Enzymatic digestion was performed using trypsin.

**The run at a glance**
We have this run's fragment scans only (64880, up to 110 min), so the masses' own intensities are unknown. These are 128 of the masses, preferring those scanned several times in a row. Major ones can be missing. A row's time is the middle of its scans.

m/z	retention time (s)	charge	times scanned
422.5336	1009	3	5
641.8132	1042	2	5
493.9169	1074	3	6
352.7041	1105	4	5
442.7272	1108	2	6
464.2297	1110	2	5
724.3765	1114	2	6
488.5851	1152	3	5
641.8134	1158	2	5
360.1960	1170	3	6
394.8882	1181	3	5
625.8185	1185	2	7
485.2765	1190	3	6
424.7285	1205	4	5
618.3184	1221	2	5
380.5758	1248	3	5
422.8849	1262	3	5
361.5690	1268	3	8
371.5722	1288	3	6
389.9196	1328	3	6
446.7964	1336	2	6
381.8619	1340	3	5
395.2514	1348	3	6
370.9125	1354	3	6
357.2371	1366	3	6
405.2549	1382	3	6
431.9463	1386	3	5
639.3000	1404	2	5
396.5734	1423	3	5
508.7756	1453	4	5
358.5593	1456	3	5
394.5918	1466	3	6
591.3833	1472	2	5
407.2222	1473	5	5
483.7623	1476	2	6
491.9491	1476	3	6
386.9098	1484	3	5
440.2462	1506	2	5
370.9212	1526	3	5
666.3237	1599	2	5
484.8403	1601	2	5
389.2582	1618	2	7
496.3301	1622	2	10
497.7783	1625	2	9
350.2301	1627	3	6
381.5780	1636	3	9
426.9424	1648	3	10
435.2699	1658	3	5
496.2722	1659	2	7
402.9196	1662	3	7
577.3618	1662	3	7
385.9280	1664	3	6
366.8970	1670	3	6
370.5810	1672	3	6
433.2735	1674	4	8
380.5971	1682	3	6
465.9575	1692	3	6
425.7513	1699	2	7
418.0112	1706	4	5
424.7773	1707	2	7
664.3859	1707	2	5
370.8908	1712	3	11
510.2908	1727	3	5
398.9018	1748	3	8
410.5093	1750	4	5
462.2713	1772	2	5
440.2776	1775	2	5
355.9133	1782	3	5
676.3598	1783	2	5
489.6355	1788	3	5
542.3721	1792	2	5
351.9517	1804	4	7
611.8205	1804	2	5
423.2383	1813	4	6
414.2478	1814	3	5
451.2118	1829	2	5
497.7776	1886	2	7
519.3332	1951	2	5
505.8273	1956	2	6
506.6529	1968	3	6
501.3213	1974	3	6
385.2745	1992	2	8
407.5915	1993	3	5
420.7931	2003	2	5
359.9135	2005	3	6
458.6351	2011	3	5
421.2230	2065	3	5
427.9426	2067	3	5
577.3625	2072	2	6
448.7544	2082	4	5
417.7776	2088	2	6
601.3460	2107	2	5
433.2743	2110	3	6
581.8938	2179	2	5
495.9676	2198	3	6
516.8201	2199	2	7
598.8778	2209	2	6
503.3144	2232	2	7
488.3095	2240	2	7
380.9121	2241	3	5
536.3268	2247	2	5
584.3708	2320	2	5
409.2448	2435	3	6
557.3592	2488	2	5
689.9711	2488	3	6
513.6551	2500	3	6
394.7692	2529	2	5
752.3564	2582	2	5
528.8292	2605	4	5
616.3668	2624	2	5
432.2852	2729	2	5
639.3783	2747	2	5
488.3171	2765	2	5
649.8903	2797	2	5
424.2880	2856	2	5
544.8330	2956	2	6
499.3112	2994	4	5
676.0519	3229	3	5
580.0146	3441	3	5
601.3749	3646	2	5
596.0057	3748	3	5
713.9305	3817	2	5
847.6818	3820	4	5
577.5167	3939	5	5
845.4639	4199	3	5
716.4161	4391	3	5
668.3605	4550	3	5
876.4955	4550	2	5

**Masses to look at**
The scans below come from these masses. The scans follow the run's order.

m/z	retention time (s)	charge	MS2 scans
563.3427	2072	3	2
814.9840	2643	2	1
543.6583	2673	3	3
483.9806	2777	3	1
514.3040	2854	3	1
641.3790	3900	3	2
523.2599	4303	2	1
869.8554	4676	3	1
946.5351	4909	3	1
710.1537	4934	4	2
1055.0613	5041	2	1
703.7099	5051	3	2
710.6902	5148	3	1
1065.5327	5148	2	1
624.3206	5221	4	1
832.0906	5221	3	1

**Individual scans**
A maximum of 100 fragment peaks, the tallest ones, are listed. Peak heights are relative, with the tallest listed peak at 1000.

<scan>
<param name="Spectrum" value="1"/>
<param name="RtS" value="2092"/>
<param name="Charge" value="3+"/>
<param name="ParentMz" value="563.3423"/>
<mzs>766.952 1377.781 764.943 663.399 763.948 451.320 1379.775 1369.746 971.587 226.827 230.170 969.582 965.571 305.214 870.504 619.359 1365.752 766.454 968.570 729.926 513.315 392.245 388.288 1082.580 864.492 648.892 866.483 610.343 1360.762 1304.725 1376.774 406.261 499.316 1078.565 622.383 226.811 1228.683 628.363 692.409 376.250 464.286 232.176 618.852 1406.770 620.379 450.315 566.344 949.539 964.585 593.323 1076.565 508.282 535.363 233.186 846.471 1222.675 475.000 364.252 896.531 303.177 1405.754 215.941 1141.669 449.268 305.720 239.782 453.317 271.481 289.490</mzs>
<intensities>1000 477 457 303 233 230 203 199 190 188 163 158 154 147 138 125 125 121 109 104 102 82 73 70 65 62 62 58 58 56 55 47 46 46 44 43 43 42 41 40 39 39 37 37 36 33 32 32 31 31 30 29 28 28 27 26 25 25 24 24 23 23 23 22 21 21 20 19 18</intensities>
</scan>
Annotation:
305.214: tag ion
364.252: a1
392.245: b1
449.268: b2
451.320: y1
513.315: b5 2+
566.344: y2
593.323: b4
610.343: b7-H2O 2+
619.359: b7 2+
620.379: y6 2+
648.892: y7 2+
663.399: y3
Potential peptides:
* (+304.21)-SGSGK(+304.21)PN(+0.98)K(+304.21) (confidence 99%)

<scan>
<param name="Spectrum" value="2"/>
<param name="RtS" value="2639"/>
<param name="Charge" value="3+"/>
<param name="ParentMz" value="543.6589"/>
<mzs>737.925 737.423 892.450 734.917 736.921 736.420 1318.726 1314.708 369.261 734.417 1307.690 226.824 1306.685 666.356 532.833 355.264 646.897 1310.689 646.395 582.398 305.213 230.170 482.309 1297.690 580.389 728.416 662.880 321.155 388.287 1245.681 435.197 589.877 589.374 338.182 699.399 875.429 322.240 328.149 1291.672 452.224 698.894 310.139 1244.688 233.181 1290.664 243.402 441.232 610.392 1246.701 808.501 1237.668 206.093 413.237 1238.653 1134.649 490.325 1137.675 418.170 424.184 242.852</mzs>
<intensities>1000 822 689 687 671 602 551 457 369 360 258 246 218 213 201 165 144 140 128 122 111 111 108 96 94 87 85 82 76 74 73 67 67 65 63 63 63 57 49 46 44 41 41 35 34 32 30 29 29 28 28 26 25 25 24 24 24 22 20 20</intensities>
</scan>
Annotation:
305.213: tag ion
310.139: int. PET-H2O
321.155: y2-NH3
328.149: int. PET
338.182: y2
369.261: b1 2+
435.197: y3-NH3
441.232: int. PETI
452.224: y3
482.309: b3 2+
532.833: b4 2+
589.374: b5 2+
589.877: b5 2+ isotope
646.395: b6 2+
646.897: b6 2+ isotope
666.356: y5
875.429: y7-NH3
892.450: y7
Potential peptides:
* (+304.21)-K(+304.21)PETINYR (confidence 99%)

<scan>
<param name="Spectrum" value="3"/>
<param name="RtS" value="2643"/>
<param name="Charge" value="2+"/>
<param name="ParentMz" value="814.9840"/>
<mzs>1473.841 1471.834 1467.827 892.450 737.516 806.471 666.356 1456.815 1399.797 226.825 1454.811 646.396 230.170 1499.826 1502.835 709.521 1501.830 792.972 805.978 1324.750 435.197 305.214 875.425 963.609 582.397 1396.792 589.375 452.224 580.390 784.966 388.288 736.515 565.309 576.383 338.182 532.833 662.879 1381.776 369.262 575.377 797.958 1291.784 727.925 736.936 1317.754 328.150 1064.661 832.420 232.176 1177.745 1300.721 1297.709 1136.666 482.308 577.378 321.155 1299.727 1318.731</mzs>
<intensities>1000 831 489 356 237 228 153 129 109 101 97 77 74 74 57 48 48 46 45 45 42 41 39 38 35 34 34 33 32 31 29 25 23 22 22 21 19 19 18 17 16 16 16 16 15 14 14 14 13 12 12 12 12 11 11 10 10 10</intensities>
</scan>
The same neutral mass as scan 2, at another charge and at about the same time. Recurring here: that scan's b4 2+, b5 2+, b6 2+, y2, y3, y5 and y7.
Annotation:
305.214: tag ion
321.155: y2-NH3
328.150: int. PET
338.182: y2
435.197: y3-NH3
452.224: y3
532.833: b4 2+
565.309: y4
589.375: b5 2+
646.396: b6 2+
666.356: y5
709.521: a1
727.925: b7 2+
737.516: b1
805.978: precursor-H2O 2+
806.471: precursor-NH3 2+
875.425: y7-NH3
892.450: y7
963.609: b3
1064.661: b4
1177.745: b5
1291.784: b6
Potential peptides:
* (+304.21)-K(+304.21)PETINYR (confidence 99%)

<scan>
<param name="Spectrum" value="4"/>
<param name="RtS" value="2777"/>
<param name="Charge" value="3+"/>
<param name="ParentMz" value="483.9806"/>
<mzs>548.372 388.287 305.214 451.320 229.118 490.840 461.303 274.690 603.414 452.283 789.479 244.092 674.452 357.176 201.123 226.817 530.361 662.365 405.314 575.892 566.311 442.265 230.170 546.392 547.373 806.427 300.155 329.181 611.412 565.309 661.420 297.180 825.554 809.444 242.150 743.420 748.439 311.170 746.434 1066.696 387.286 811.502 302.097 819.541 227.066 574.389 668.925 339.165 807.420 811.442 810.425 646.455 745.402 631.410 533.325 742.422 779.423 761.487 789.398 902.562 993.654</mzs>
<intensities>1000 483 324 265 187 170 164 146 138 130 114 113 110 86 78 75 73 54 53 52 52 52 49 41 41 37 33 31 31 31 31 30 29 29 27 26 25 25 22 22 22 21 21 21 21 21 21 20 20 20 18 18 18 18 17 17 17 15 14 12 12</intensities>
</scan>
Annotation:
201.123: a2
229.118: b2
242.150: int. AGL
244.092: int. DAG
274.690: y2 2+
300.155: b3
305.214: tag ion
329.181: a4
339.165: b4-H2O
357.176: b4
451.320: y1
490.840: y3 2+
530.361: y2-H2O
546.392: int. LK(+304.21)
548.372: y2
575.892: y5 2+
603.414: int. GLK(+304.21)
611.412: y6 2+
668.925: y7 2+
674.452: int. AGLK(+304.21)
902.562: b6
Potential peptides:
* LDAGLK(+304.21)PK(+304.21) (confidence 99%)

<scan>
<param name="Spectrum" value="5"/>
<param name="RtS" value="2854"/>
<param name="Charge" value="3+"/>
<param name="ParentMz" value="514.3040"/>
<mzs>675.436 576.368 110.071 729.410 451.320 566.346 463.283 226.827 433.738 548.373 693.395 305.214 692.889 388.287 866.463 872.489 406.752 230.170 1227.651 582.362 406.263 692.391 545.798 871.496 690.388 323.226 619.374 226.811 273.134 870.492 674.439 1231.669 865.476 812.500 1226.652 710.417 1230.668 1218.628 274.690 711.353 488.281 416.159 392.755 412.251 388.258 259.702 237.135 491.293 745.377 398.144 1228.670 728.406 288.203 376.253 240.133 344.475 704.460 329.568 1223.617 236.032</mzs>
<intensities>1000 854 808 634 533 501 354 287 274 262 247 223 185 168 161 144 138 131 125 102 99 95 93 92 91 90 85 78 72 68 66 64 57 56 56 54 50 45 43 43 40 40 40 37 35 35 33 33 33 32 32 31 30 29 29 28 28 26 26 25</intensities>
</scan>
Annotation:
110.071: immonium H
237.135: int. VH
305.214: tag ion
406.263: b1
406.752: b5 2+
416.159: int. HYD
433.738: y4 2+
451.320: y1
463.283: b2
488.281: b6 2+
545.798: b7 2+
548.373: a3
566.346: y2
576.368: b3
675.436: b4
729.410: y3
812.500: b5
866.463: y4
Potential peptides:
* (+304.21)-TGIVHYDK(+304.21) (confidence 99%)

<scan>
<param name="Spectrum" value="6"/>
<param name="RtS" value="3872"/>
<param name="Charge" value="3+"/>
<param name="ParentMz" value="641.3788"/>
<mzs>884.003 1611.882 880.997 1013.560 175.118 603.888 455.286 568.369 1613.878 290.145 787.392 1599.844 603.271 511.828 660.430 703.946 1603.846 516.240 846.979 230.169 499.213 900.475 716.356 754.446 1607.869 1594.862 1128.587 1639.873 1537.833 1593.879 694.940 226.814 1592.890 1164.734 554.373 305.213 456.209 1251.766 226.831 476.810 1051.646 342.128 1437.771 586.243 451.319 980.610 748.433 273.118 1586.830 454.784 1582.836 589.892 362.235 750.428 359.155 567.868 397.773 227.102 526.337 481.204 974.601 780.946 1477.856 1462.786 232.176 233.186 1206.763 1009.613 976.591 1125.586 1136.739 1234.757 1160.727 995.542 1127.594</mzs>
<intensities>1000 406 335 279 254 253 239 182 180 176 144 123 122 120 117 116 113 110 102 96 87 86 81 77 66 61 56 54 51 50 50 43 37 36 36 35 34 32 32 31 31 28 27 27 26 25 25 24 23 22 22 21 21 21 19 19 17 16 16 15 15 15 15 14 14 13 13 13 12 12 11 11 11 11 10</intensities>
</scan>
Annotation:
175.118: y1
227.102: int. PE
273.118: y2-NH3
290.145: y2
305.213: tag ion
342.128: int. PED
362.235: b1
397.773: b2 2+
455.286: b3 2+
499.213: y4-NH3
511.828: b4 2+
516.240: y4
568.369: b5 2+
586.243: y5-NH3
603.271: y5
603.888: b6 2+
660.430: b7 2+
694.940: b8-H2O 2+
703.946: b8 2+
716.356: y6
780.946: y11 2+
787.392: y7
900.475: y8
995.542: y9-H2O
1013.560: y9
1128.587: y10
1206.763: b6
Potential peptides:
* (+304.21)-GK(+304.21)DLLALSPEDR (confidence 99%)

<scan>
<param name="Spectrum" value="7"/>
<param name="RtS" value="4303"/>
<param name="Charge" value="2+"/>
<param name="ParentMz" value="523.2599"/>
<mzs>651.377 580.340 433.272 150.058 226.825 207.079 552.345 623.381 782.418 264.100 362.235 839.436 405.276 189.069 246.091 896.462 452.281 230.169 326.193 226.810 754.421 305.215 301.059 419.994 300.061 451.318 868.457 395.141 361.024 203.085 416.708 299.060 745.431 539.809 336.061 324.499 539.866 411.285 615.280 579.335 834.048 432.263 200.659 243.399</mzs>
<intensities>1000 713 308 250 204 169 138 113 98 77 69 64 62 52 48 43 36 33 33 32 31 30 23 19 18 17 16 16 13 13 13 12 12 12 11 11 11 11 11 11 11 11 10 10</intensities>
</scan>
Annotation:
150.058: y1
189.069: y2-H2O
203.085: int. AM
207.079: y2
246.091: y3-H2O
264.100: y3
305.215: tag ion
362.235: b1
395.141: y4
405.276: a2
433.272: b2
552.345: a3
580.340: b3
623.381: a4
651.377: b4
754.421: a5
782.418: b5
839.436: b6
896.462: b7
Potential peptides:
* (+304.21)-GAFAMGGM (confidence 99%)

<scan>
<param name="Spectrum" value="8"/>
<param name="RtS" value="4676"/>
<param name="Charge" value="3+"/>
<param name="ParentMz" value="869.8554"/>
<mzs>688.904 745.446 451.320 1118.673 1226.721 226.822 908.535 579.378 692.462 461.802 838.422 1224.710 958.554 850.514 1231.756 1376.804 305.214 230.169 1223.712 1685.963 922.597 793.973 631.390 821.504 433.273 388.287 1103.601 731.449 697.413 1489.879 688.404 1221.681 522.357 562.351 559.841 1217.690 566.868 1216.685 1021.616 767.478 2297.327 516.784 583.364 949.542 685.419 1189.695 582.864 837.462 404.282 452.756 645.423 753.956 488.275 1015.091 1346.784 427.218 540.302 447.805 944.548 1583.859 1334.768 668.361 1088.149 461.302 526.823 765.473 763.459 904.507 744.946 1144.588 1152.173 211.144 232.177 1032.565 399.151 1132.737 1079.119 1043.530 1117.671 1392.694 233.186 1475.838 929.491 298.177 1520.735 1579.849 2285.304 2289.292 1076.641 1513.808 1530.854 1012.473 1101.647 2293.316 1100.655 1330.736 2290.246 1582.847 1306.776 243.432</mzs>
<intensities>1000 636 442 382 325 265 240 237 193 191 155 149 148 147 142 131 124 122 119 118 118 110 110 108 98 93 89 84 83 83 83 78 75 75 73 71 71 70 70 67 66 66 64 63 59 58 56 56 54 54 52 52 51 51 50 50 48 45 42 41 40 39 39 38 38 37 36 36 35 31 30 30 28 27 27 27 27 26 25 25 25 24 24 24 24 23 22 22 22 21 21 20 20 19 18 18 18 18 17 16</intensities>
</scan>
Annotation:
211.144: int. PL
298.177: int. PLS
305.214: tag ion
427.218: int. PLSE
433.273: b1
451.320: y1
461.802: b3 2+
540.302: int. PLSEL
559.841: y7 2+
562.351: y2-NH3
566.868: b5 2+
579.378: y2
631.390: b6 2+
668.361: int. PLSELQ
688.904: b7 2+
692.462: y3
745.446: b8 2+
793.973: b9 2+
821.504: y4
850.514: b10 2+
908.535: y5
922.597: b3
949.542: b12-H2O 2+
958.554: b12 2+
1015.091: b13 2+
1021.616: y6
1079.119: b14 2+
1088.149: y14 2+
1100.655: y7-H2O
1101.647: y7-NH3
1118.673: y7
1132.737: b5
1231.756: y8
1346.784: y9
1376.804: b7
1475.838: y10
1489.879: b8
1685.963: y12
Potential peptides:
* (+304.21)-QGK(+304.21)PLEDLPLSELQK(+304.21) (confidence 99%)
Apparently also in the isolation window: (+304.21)-VLGASGDAGAIFTTNDEYAK(+304.21) (3+), giving y2 522.357, b4 645.423, y3 685.419, b7 904.507, y5 929.491, b9 1032.565, y6 1043.530, b10 1103.601, b11 1216.685, y9 1392.694

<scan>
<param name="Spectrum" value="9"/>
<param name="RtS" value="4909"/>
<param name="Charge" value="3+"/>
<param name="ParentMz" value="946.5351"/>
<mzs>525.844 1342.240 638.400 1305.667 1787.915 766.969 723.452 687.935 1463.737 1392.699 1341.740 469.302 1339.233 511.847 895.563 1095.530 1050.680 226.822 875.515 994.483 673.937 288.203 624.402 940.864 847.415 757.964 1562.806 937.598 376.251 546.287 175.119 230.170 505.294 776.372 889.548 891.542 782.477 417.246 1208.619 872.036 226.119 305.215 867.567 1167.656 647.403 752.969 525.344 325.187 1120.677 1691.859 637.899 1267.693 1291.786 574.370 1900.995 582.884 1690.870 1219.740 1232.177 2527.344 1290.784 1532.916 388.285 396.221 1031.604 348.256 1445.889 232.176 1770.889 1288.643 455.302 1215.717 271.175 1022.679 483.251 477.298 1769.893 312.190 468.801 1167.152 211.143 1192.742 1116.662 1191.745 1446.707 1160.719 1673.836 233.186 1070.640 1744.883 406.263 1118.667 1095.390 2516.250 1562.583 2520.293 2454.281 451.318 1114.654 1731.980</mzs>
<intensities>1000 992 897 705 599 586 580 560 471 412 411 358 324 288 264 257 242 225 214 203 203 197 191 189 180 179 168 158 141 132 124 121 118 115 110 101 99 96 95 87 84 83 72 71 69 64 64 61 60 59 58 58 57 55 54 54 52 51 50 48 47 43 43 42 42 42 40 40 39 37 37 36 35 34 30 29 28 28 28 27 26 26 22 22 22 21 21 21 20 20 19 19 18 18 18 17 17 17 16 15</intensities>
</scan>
Annotation:
175.119: y1
211.143: int. LP
226.119: int. PQ
271.175: y2-NH3
288.203: y2
305.215: tag ion
312.190: int. PLT
325.187: int. PQV
348.256: a1
376.251: b1
396.221: int. PQVA
417.246: y3
469.302: b3 2+
477.298: a2
505.294: b2
525.844: b4 2+
546.287: y4
574.370: b5 2+
638.400: b6 2+
687.935: b7 2+
723.452: b8 2+
757.964: b9-H2O 2+
766.969: b9 2+
776.372: y6
847.415: y7
872.036: b11 2+
937.598: b3
940.864: precursor-NH3 3+
994.483: y8
1022.679: a4
1031.604: b14 2+
1050.680: b4
1095.530: y9
1167.152: y18 2+
1167.656: y18 2+ isotope
1208.619: y10
1288.643: y11-NH3
1305.667: y11
1392.699: y12
1445.889: b8
1446.707: y13-NH3
1463.737: y13
1532.916: b9
1562.806: y14
1673.836: y15-NH3
1690.870: y15
1691.859: y15 isotope
1769.893: y16-H2O
1770.889: y16-NH3
1787.915: y16
1900.995: y17
Potential peptides:
* (+304.21)-AEK(+304.21)LPQVASPLTFATEEEIR (confidence 99%)

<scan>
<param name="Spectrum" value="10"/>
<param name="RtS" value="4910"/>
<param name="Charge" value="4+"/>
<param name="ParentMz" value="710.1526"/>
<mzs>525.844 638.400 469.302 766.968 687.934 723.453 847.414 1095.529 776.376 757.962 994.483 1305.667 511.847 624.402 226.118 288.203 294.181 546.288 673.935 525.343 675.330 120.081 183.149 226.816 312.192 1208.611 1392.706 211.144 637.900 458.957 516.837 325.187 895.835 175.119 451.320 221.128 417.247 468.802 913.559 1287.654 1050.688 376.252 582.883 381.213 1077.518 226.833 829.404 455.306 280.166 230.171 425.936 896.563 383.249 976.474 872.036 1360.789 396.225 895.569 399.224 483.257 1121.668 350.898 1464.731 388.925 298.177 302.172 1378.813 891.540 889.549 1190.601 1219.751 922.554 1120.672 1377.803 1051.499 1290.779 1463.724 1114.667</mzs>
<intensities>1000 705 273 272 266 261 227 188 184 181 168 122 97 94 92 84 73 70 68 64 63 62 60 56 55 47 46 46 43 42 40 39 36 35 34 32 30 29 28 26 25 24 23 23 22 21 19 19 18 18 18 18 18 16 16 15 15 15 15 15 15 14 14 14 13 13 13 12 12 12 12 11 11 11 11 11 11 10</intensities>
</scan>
The same neutral mass as scan 9, in a different charge state and at about the same time. Shared peaks include that scan's y6, y7, y8, y9, y10, y11, y12 and y13.
Annotation:
120.081: immonium F
175.119: y1
183.149: int. LP-CO
211.144: int. LP
226.118: int. PQ
280.166: int. SPL-H2O
288.203: y2
294.181: int. PLT-H2O
298.177: int. SPL
312.192: int. PLT
325.187: int. PQV
376.252: b1
396.225: int. PQVA
399.224: int. SPLT
417.247: y3
469.302: b3 2+
483.257: int. PQVAS
516.837: b4-H2O 2+
525.844: b4 2+
546.288: y4
638.400: b6 2+
675.330: y5
687.934: b7 2+
723.453: b8 2+
757.962: b9-H2O 2+
766.968: b9 2+
776.376: y6
829.404: y7-H2O
847.414: y7
872.036: b11 2+
913.559: b12-H2O 2+
922.554: b12 2+
976.474: y8-H2O
994.483: y8
1050.688: b4
1077.518: y9-H2O
1095.529: y9
1190.601: y10-H2O
1208.611: y10
1287.654: y11-H2O
1305.667: y11
1392.706: y12
1463.724: y13
1464.731: y13 isotope
Potential peptides:
* (+304.21)-AEK(+304.21)LPQVASPLTFATEEEIR (confidence 99%)

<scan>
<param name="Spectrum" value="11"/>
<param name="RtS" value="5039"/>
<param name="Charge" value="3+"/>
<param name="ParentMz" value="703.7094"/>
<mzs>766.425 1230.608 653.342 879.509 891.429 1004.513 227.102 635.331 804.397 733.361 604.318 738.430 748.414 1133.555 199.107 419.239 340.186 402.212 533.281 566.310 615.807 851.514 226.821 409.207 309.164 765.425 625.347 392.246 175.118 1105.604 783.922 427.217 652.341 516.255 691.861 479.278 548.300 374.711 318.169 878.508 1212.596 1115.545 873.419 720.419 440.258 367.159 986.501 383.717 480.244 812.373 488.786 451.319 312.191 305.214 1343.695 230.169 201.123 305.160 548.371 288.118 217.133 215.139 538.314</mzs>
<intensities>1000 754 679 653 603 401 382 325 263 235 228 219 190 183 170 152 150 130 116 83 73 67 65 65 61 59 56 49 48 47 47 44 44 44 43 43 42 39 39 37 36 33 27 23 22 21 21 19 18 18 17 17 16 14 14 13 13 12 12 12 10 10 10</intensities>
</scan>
Annotation:
175.118: y1
199.107: int. PE-CO
201.123: int. SL
227.102: int. PE
288.118: int. SAE
305.160: y2-NH3
305.214: tag ion
340.186: int. LPE
392.246: b1
402.212: y3-NH3
419.239: y3
427.217: int. PELS
479.278: b2
516.255: y4-NH3
533.281: y4
538.314: a3
548.300: b3-H2O
566.310: b3
604.318: y5
615.807: y11 2+
625.347: a4
635.331: b4-H2O
653.342: b4
733.361: y6
738.430: a5
748.414: b5-H2O
766.425: b5
804.397: y7
851.514: a6
873.419: y8-H2O
879.509: b6
891.429: y8
986.501: y9-H2O
1004.513: y9
1105.604: b8
1115.545: y10-H2O
1133.555: y10
1212.596: y11-H2O
1230.608: y11
1343.695: y12
Potential peptides:
* (+304.21)-SSSSLLPELSAEANPFR (confidence 99%)

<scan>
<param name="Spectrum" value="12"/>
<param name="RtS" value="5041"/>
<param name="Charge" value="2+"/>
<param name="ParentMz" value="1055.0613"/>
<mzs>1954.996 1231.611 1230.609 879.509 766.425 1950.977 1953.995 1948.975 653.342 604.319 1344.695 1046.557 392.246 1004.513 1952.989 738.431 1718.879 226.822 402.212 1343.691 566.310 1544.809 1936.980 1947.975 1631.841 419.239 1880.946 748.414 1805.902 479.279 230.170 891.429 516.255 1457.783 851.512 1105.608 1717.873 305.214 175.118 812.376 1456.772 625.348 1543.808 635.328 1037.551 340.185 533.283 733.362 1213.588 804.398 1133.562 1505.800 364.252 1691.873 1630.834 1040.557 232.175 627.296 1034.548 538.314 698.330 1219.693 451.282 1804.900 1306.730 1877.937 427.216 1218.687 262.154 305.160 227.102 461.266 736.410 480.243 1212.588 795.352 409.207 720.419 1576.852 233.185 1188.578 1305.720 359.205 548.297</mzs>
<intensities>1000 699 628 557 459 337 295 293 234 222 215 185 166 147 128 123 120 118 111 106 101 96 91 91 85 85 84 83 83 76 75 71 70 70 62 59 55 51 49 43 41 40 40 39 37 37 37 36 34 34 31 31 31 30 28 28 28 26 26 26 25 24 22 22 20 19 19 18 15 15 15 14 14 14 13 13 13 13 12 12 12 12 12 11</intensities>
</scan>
The same neutral mass as scan 11, in a different charge state and at about the same time. The peaks in common include that scan's y5, y6, y7, y8, y9, y10, y11 and y12.
Annotation:
175.118: y1
227.102: int. PE
305.160: y2-NH3
305.214: tag ion
340.185: int. LPE
364.252: a1
392.246: b1
402.212: y3-NH3
419.239: y3
427.216: int. PELS
451.282: a2
461.266: b2-H2O
479.279: b2
516.255: y4-NH3
533.283: y4
538.314: a3
548.297: b3-H2O
566.310: b3
604.319: y5
625.348: a4
627.296: int. PELSAE
635.328: b4-H2O
653.342: b4
733.362: y6
738.431: a5
748.414: b5-H2O
766.425: b5
804.398: y7
851.512: a6
879.509: b6
891.429: y8
1004.513: y9
1105.608: b8
1133.562: y10
1212.588: y11-H2O
1213.588: y11-NH3
1218.687: b9
1219.693: b9 isotope
1230.609: y11
1231.611: y11 isotope
1305.720: b10
1343.691: y12
1456.772: y13
1457.783: y13 isotope
1505.800: b12
1543.808: y14
1630.834: y15
1717.873: y16
Potential peptides:
* (+304.21)-SSSSLLPELSAEANPFR (confidence 99%)

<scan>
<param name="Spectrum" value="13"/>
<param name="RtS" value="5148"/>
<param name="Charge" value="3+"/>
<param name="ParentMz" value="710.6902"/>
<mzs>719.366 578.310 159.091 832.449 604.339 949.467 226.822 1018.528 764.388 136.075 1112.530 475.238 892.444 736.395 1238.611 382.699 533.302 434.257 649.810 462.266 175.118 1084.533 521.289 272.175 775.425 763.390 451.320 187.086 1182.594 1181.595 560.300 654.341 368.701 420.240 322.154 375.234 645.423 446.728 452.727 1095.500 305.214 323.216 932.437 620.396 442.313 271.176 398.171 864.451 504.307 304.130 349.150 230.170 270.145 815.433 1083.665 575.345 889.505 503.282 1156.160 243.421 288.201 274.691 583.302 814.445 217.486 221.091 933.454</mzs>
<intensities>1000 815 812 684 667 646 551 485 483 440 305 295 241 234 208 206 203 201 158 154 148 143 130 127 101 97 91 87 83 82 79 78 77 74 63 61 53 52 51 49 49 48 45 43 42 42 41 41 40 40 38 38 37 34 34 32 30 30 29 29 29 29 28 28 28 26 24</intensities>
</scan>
Annotation:
136.075: immonium Y
159.091: immonium W
175.118: y1
221.091: int. GY
271.176: y2-NH3
288.201: y2
305.214: tag ion
349.150: int. QGY
375.234: y3
434.257: b1
462.266: y4
503.282: b2-H2O
521.289: b2
533.302: y5
560.300: b3-H2O
578.310: b3
604.339: y6
719.366: y7
736.395: a4
764.388: b4
814.445: y8-H2O
832.449: y8
864.451: a5
892.444: b5
932.437: b6-NH3
949.467: b6
1018.528: y9
1084.533: a7
1095.500: b7-NH3
1112.530: b7
1181.595: y10
1182.594: y10 isotope
1238.611: y11
Potential peptides:
* (+304.21)-ESGWQGYWIDAASSLR (confidence 99%)

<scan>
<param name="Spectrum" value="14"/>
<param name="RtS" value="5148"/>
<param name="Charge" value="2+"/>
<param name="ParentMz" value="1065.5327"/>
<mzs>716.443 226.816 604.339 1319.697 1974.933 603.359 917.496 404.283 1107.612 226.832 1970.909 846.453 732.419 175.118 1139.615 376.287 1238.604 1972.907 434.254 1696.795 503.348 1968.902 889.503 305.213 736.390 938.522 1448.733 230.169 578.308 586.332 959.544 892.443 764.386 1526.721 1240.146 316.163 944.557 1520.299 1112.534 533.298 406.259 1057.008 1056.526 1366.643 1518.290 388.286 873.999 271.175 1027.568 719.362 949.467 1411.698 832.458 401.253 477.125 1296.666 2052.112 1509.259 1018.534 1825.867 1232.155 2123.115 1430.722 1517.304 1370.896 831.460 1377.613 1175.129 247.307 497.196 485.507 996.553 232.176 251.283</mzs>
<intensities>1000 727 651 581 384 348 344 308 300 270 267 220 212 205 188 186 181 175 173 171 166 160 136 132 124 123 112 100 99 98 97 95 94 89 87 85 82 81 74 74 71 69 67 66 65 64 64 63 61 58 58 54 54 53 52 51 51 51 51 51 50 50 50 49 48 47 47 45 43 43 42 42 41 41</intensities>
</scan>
Same neutral mass as scan 13, at another charge and at about the same time. The peaks in common include that scan's b7, y1, y5, y6, y7, y8, y9 and y11.
Annotation:
175.118: y1
271.175: y2-NH3
305.213: tag ion
406.259: a1
434.254: b1
533.298: y5
578.308: b3
586.332: y6-H2O
604.339: y6
719.362: y7
736.390: a4
764.386: b4
832.458: y8
892.443: b5
949.467: b6
1018.534: y9
1056.526: precursor-H2O 2+
1057.008: precursor-NH3 2+
1112.534: b7
1238.604: y11
1411.698: b9
1526.721: b10
1696.795: y15
Potential peptides:
* (+304.21)-ESGWQGYWIDAASSLR (confidence 99%)
Apparently also in the isolation window: (+304.21)-VVNDNAPQTAK(+304.21)EPDYLDIPAFLR (3+), giving b2 503.348, y5 603.359, y6 716.443, b4 732.419, b6 917.496, y8 944.557, y9 1107.612, y11 1319.697, y12 1448.733

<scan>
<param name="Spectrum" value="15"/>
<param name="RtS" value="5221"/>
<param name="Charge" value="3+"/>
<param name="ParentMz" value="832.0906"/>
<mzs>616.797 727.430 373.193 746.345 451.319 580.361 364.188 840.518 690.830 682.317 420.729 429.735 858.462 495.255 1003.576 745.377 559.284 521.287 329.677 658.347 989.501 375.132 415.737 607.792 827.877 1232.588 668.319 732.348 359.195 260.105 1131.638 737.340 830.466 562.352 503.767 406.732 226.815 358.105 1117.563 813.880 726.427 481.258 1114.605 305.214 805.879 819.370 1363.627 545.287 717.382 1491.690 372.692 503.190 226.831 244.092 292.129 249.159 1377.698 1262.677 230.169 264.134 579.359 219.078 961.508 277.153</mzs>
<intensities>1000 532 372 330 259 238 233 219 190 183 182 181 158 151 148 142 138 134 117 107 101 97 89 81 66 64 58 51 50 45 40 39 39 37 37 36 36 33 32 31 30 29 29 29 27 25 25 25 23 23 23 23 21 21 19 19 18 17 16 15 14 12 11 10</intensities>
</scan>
Annotation:
244.092: int. QD
249.159: int. YI-CO
260.105: int. MQ
264.134: int. QY-CO
277.153: int. YI
292.129: int. QY
305.214: tag ion
329.677: b3 2+
364.188: b4-H2O 2+
373.193: b4 2+
375.132: int. MQD
420.729: b5-H2O 2+
429.735: b5 2+
451.319: y1
495.255: b6 2+
503.190: int. QDMQ
521.287: b2
559.284: b7 2+
562.352: y2-H2O
580.361: y2
607.792: b8-H2O 2+
616.797: b8 2+
658.347: b3
682.317: b9 2+
717.382: a4
727.430: y3
737.340: b10-H2O 2+
745.377: b4
746.345: b10 2+
819.370: b11-NH3 2+
827.877: b11 2+
830.466: a5
840.518: y4
858.462: b5
961.508: a6
989.501: b6
1003.576: y5
1114.605: y6-NH3
1117.563: b7
1131.638: y6
1232.588: b8
1262.677: y7
1363.627: b9
1377.698: y8
1491.690: b10
Potential peptides:
* (+304.21)-TDHSIMQDMQYIFEK(+304.21) (confidence 99%)

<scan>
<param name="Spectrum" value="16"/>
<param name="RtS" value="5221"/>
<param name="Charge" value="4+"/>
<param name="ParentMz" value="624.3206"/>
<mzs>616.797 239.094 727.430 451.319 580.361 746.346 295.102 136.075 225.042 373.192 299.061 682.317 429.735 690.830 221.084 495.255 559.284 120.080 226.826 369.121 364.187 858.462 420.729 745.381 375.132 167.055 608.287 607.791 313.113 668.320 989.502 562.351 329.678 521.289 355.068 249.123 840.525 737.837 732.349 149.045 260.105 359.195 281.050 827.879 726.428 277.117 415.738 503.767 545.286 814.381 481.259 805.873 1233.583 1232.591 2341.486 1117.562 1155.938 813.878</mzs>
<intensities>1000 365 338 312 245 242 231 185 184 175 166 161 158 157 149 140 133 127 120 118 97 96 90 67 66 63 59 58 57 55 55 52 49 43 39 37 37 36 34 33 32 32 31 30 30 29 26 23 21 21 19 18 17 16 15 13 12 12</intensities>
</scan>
Same neutral mass as scan 15, in a different charge state and at about the same time. The peaks in common include scan 15's b8, b8 2+, b9 2+, b10 2+, b11 2+, y1, y2 and y3.
Annotation:
120.080: immonium F
136.075: immonium Y
249.123: int. FE-CO
260.105: int. MQ
277.117: int. FE
329.678: b3 2+
364.187: b4-H2O 2+
373.192: b4 2+
375.132: int. MQD
420.729: b5-H2O 2+
429.735: b5 2+
451.319: y1
495.255: b6 2+
521.289: b2
559.284: b7 2+
562.351: y2-H2O
580.361: y2
607.791: b8-H2O 2+
608.287: b8-NH3 2+
616.797: b8 2+
682.317: b9 2+
727.430: y3
737.837: b10-NH3 2+
745.381: b4
746.346: b10 2+
827.879: b11 2+
858.462: b5
989.502: b6
1117.562: b7
1232.591: b8
Potential peptides:
* (+304.21)-TDHSIMQDMQYIFEK(+304.21) (confidence 99%)

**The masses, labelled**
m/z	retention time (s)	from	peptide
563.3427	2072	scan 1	(+304.21)-SGSGK(+304.21)PN(+0.98)K(+304.21)
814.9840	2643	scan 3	(+304.21)-K(+304.21)PETINYR
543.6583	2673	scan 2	(+304.21)-K(+304.21)PETINYR
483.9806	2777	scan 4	LDAGLK(+304.21)PK(+304.21)
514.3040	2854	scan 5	(+304.21)-TGIVHYDK(+304.21)
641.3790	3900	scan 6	(+304.21)-GK(+304.21)DLLALSPEDR
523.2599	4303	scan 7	(+304.21)-GAFAMGGM
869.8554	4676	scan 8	(+304.21)-QGK(+304.21)PLEDLPLSELQK(+304.21)
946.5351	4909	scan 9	(+304.21)-AEK(+304.21)LPQVASPLTFATEEEIR
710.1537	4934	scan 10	(+304.21)-AEK(+304.21)LPQVASPLTFATEEEIR
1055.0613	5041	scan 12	(+304.21)-SSSSLLPELSAEANPFR
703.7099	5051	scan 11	(+304.21)-SSSSLLPELSAEANPFR
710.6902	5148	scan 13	(+304.21)-ESGWQGYWIDAASSLR
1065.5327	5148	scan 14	(+304.21)-ESGWQGYWIDAASSLR
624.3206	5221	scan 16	(+304.21)-TDHSIMQDMQYIFEK(+304.21)
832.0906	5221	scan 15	(+304.21)-TDHSIMQDMQYIFEK(+304.21)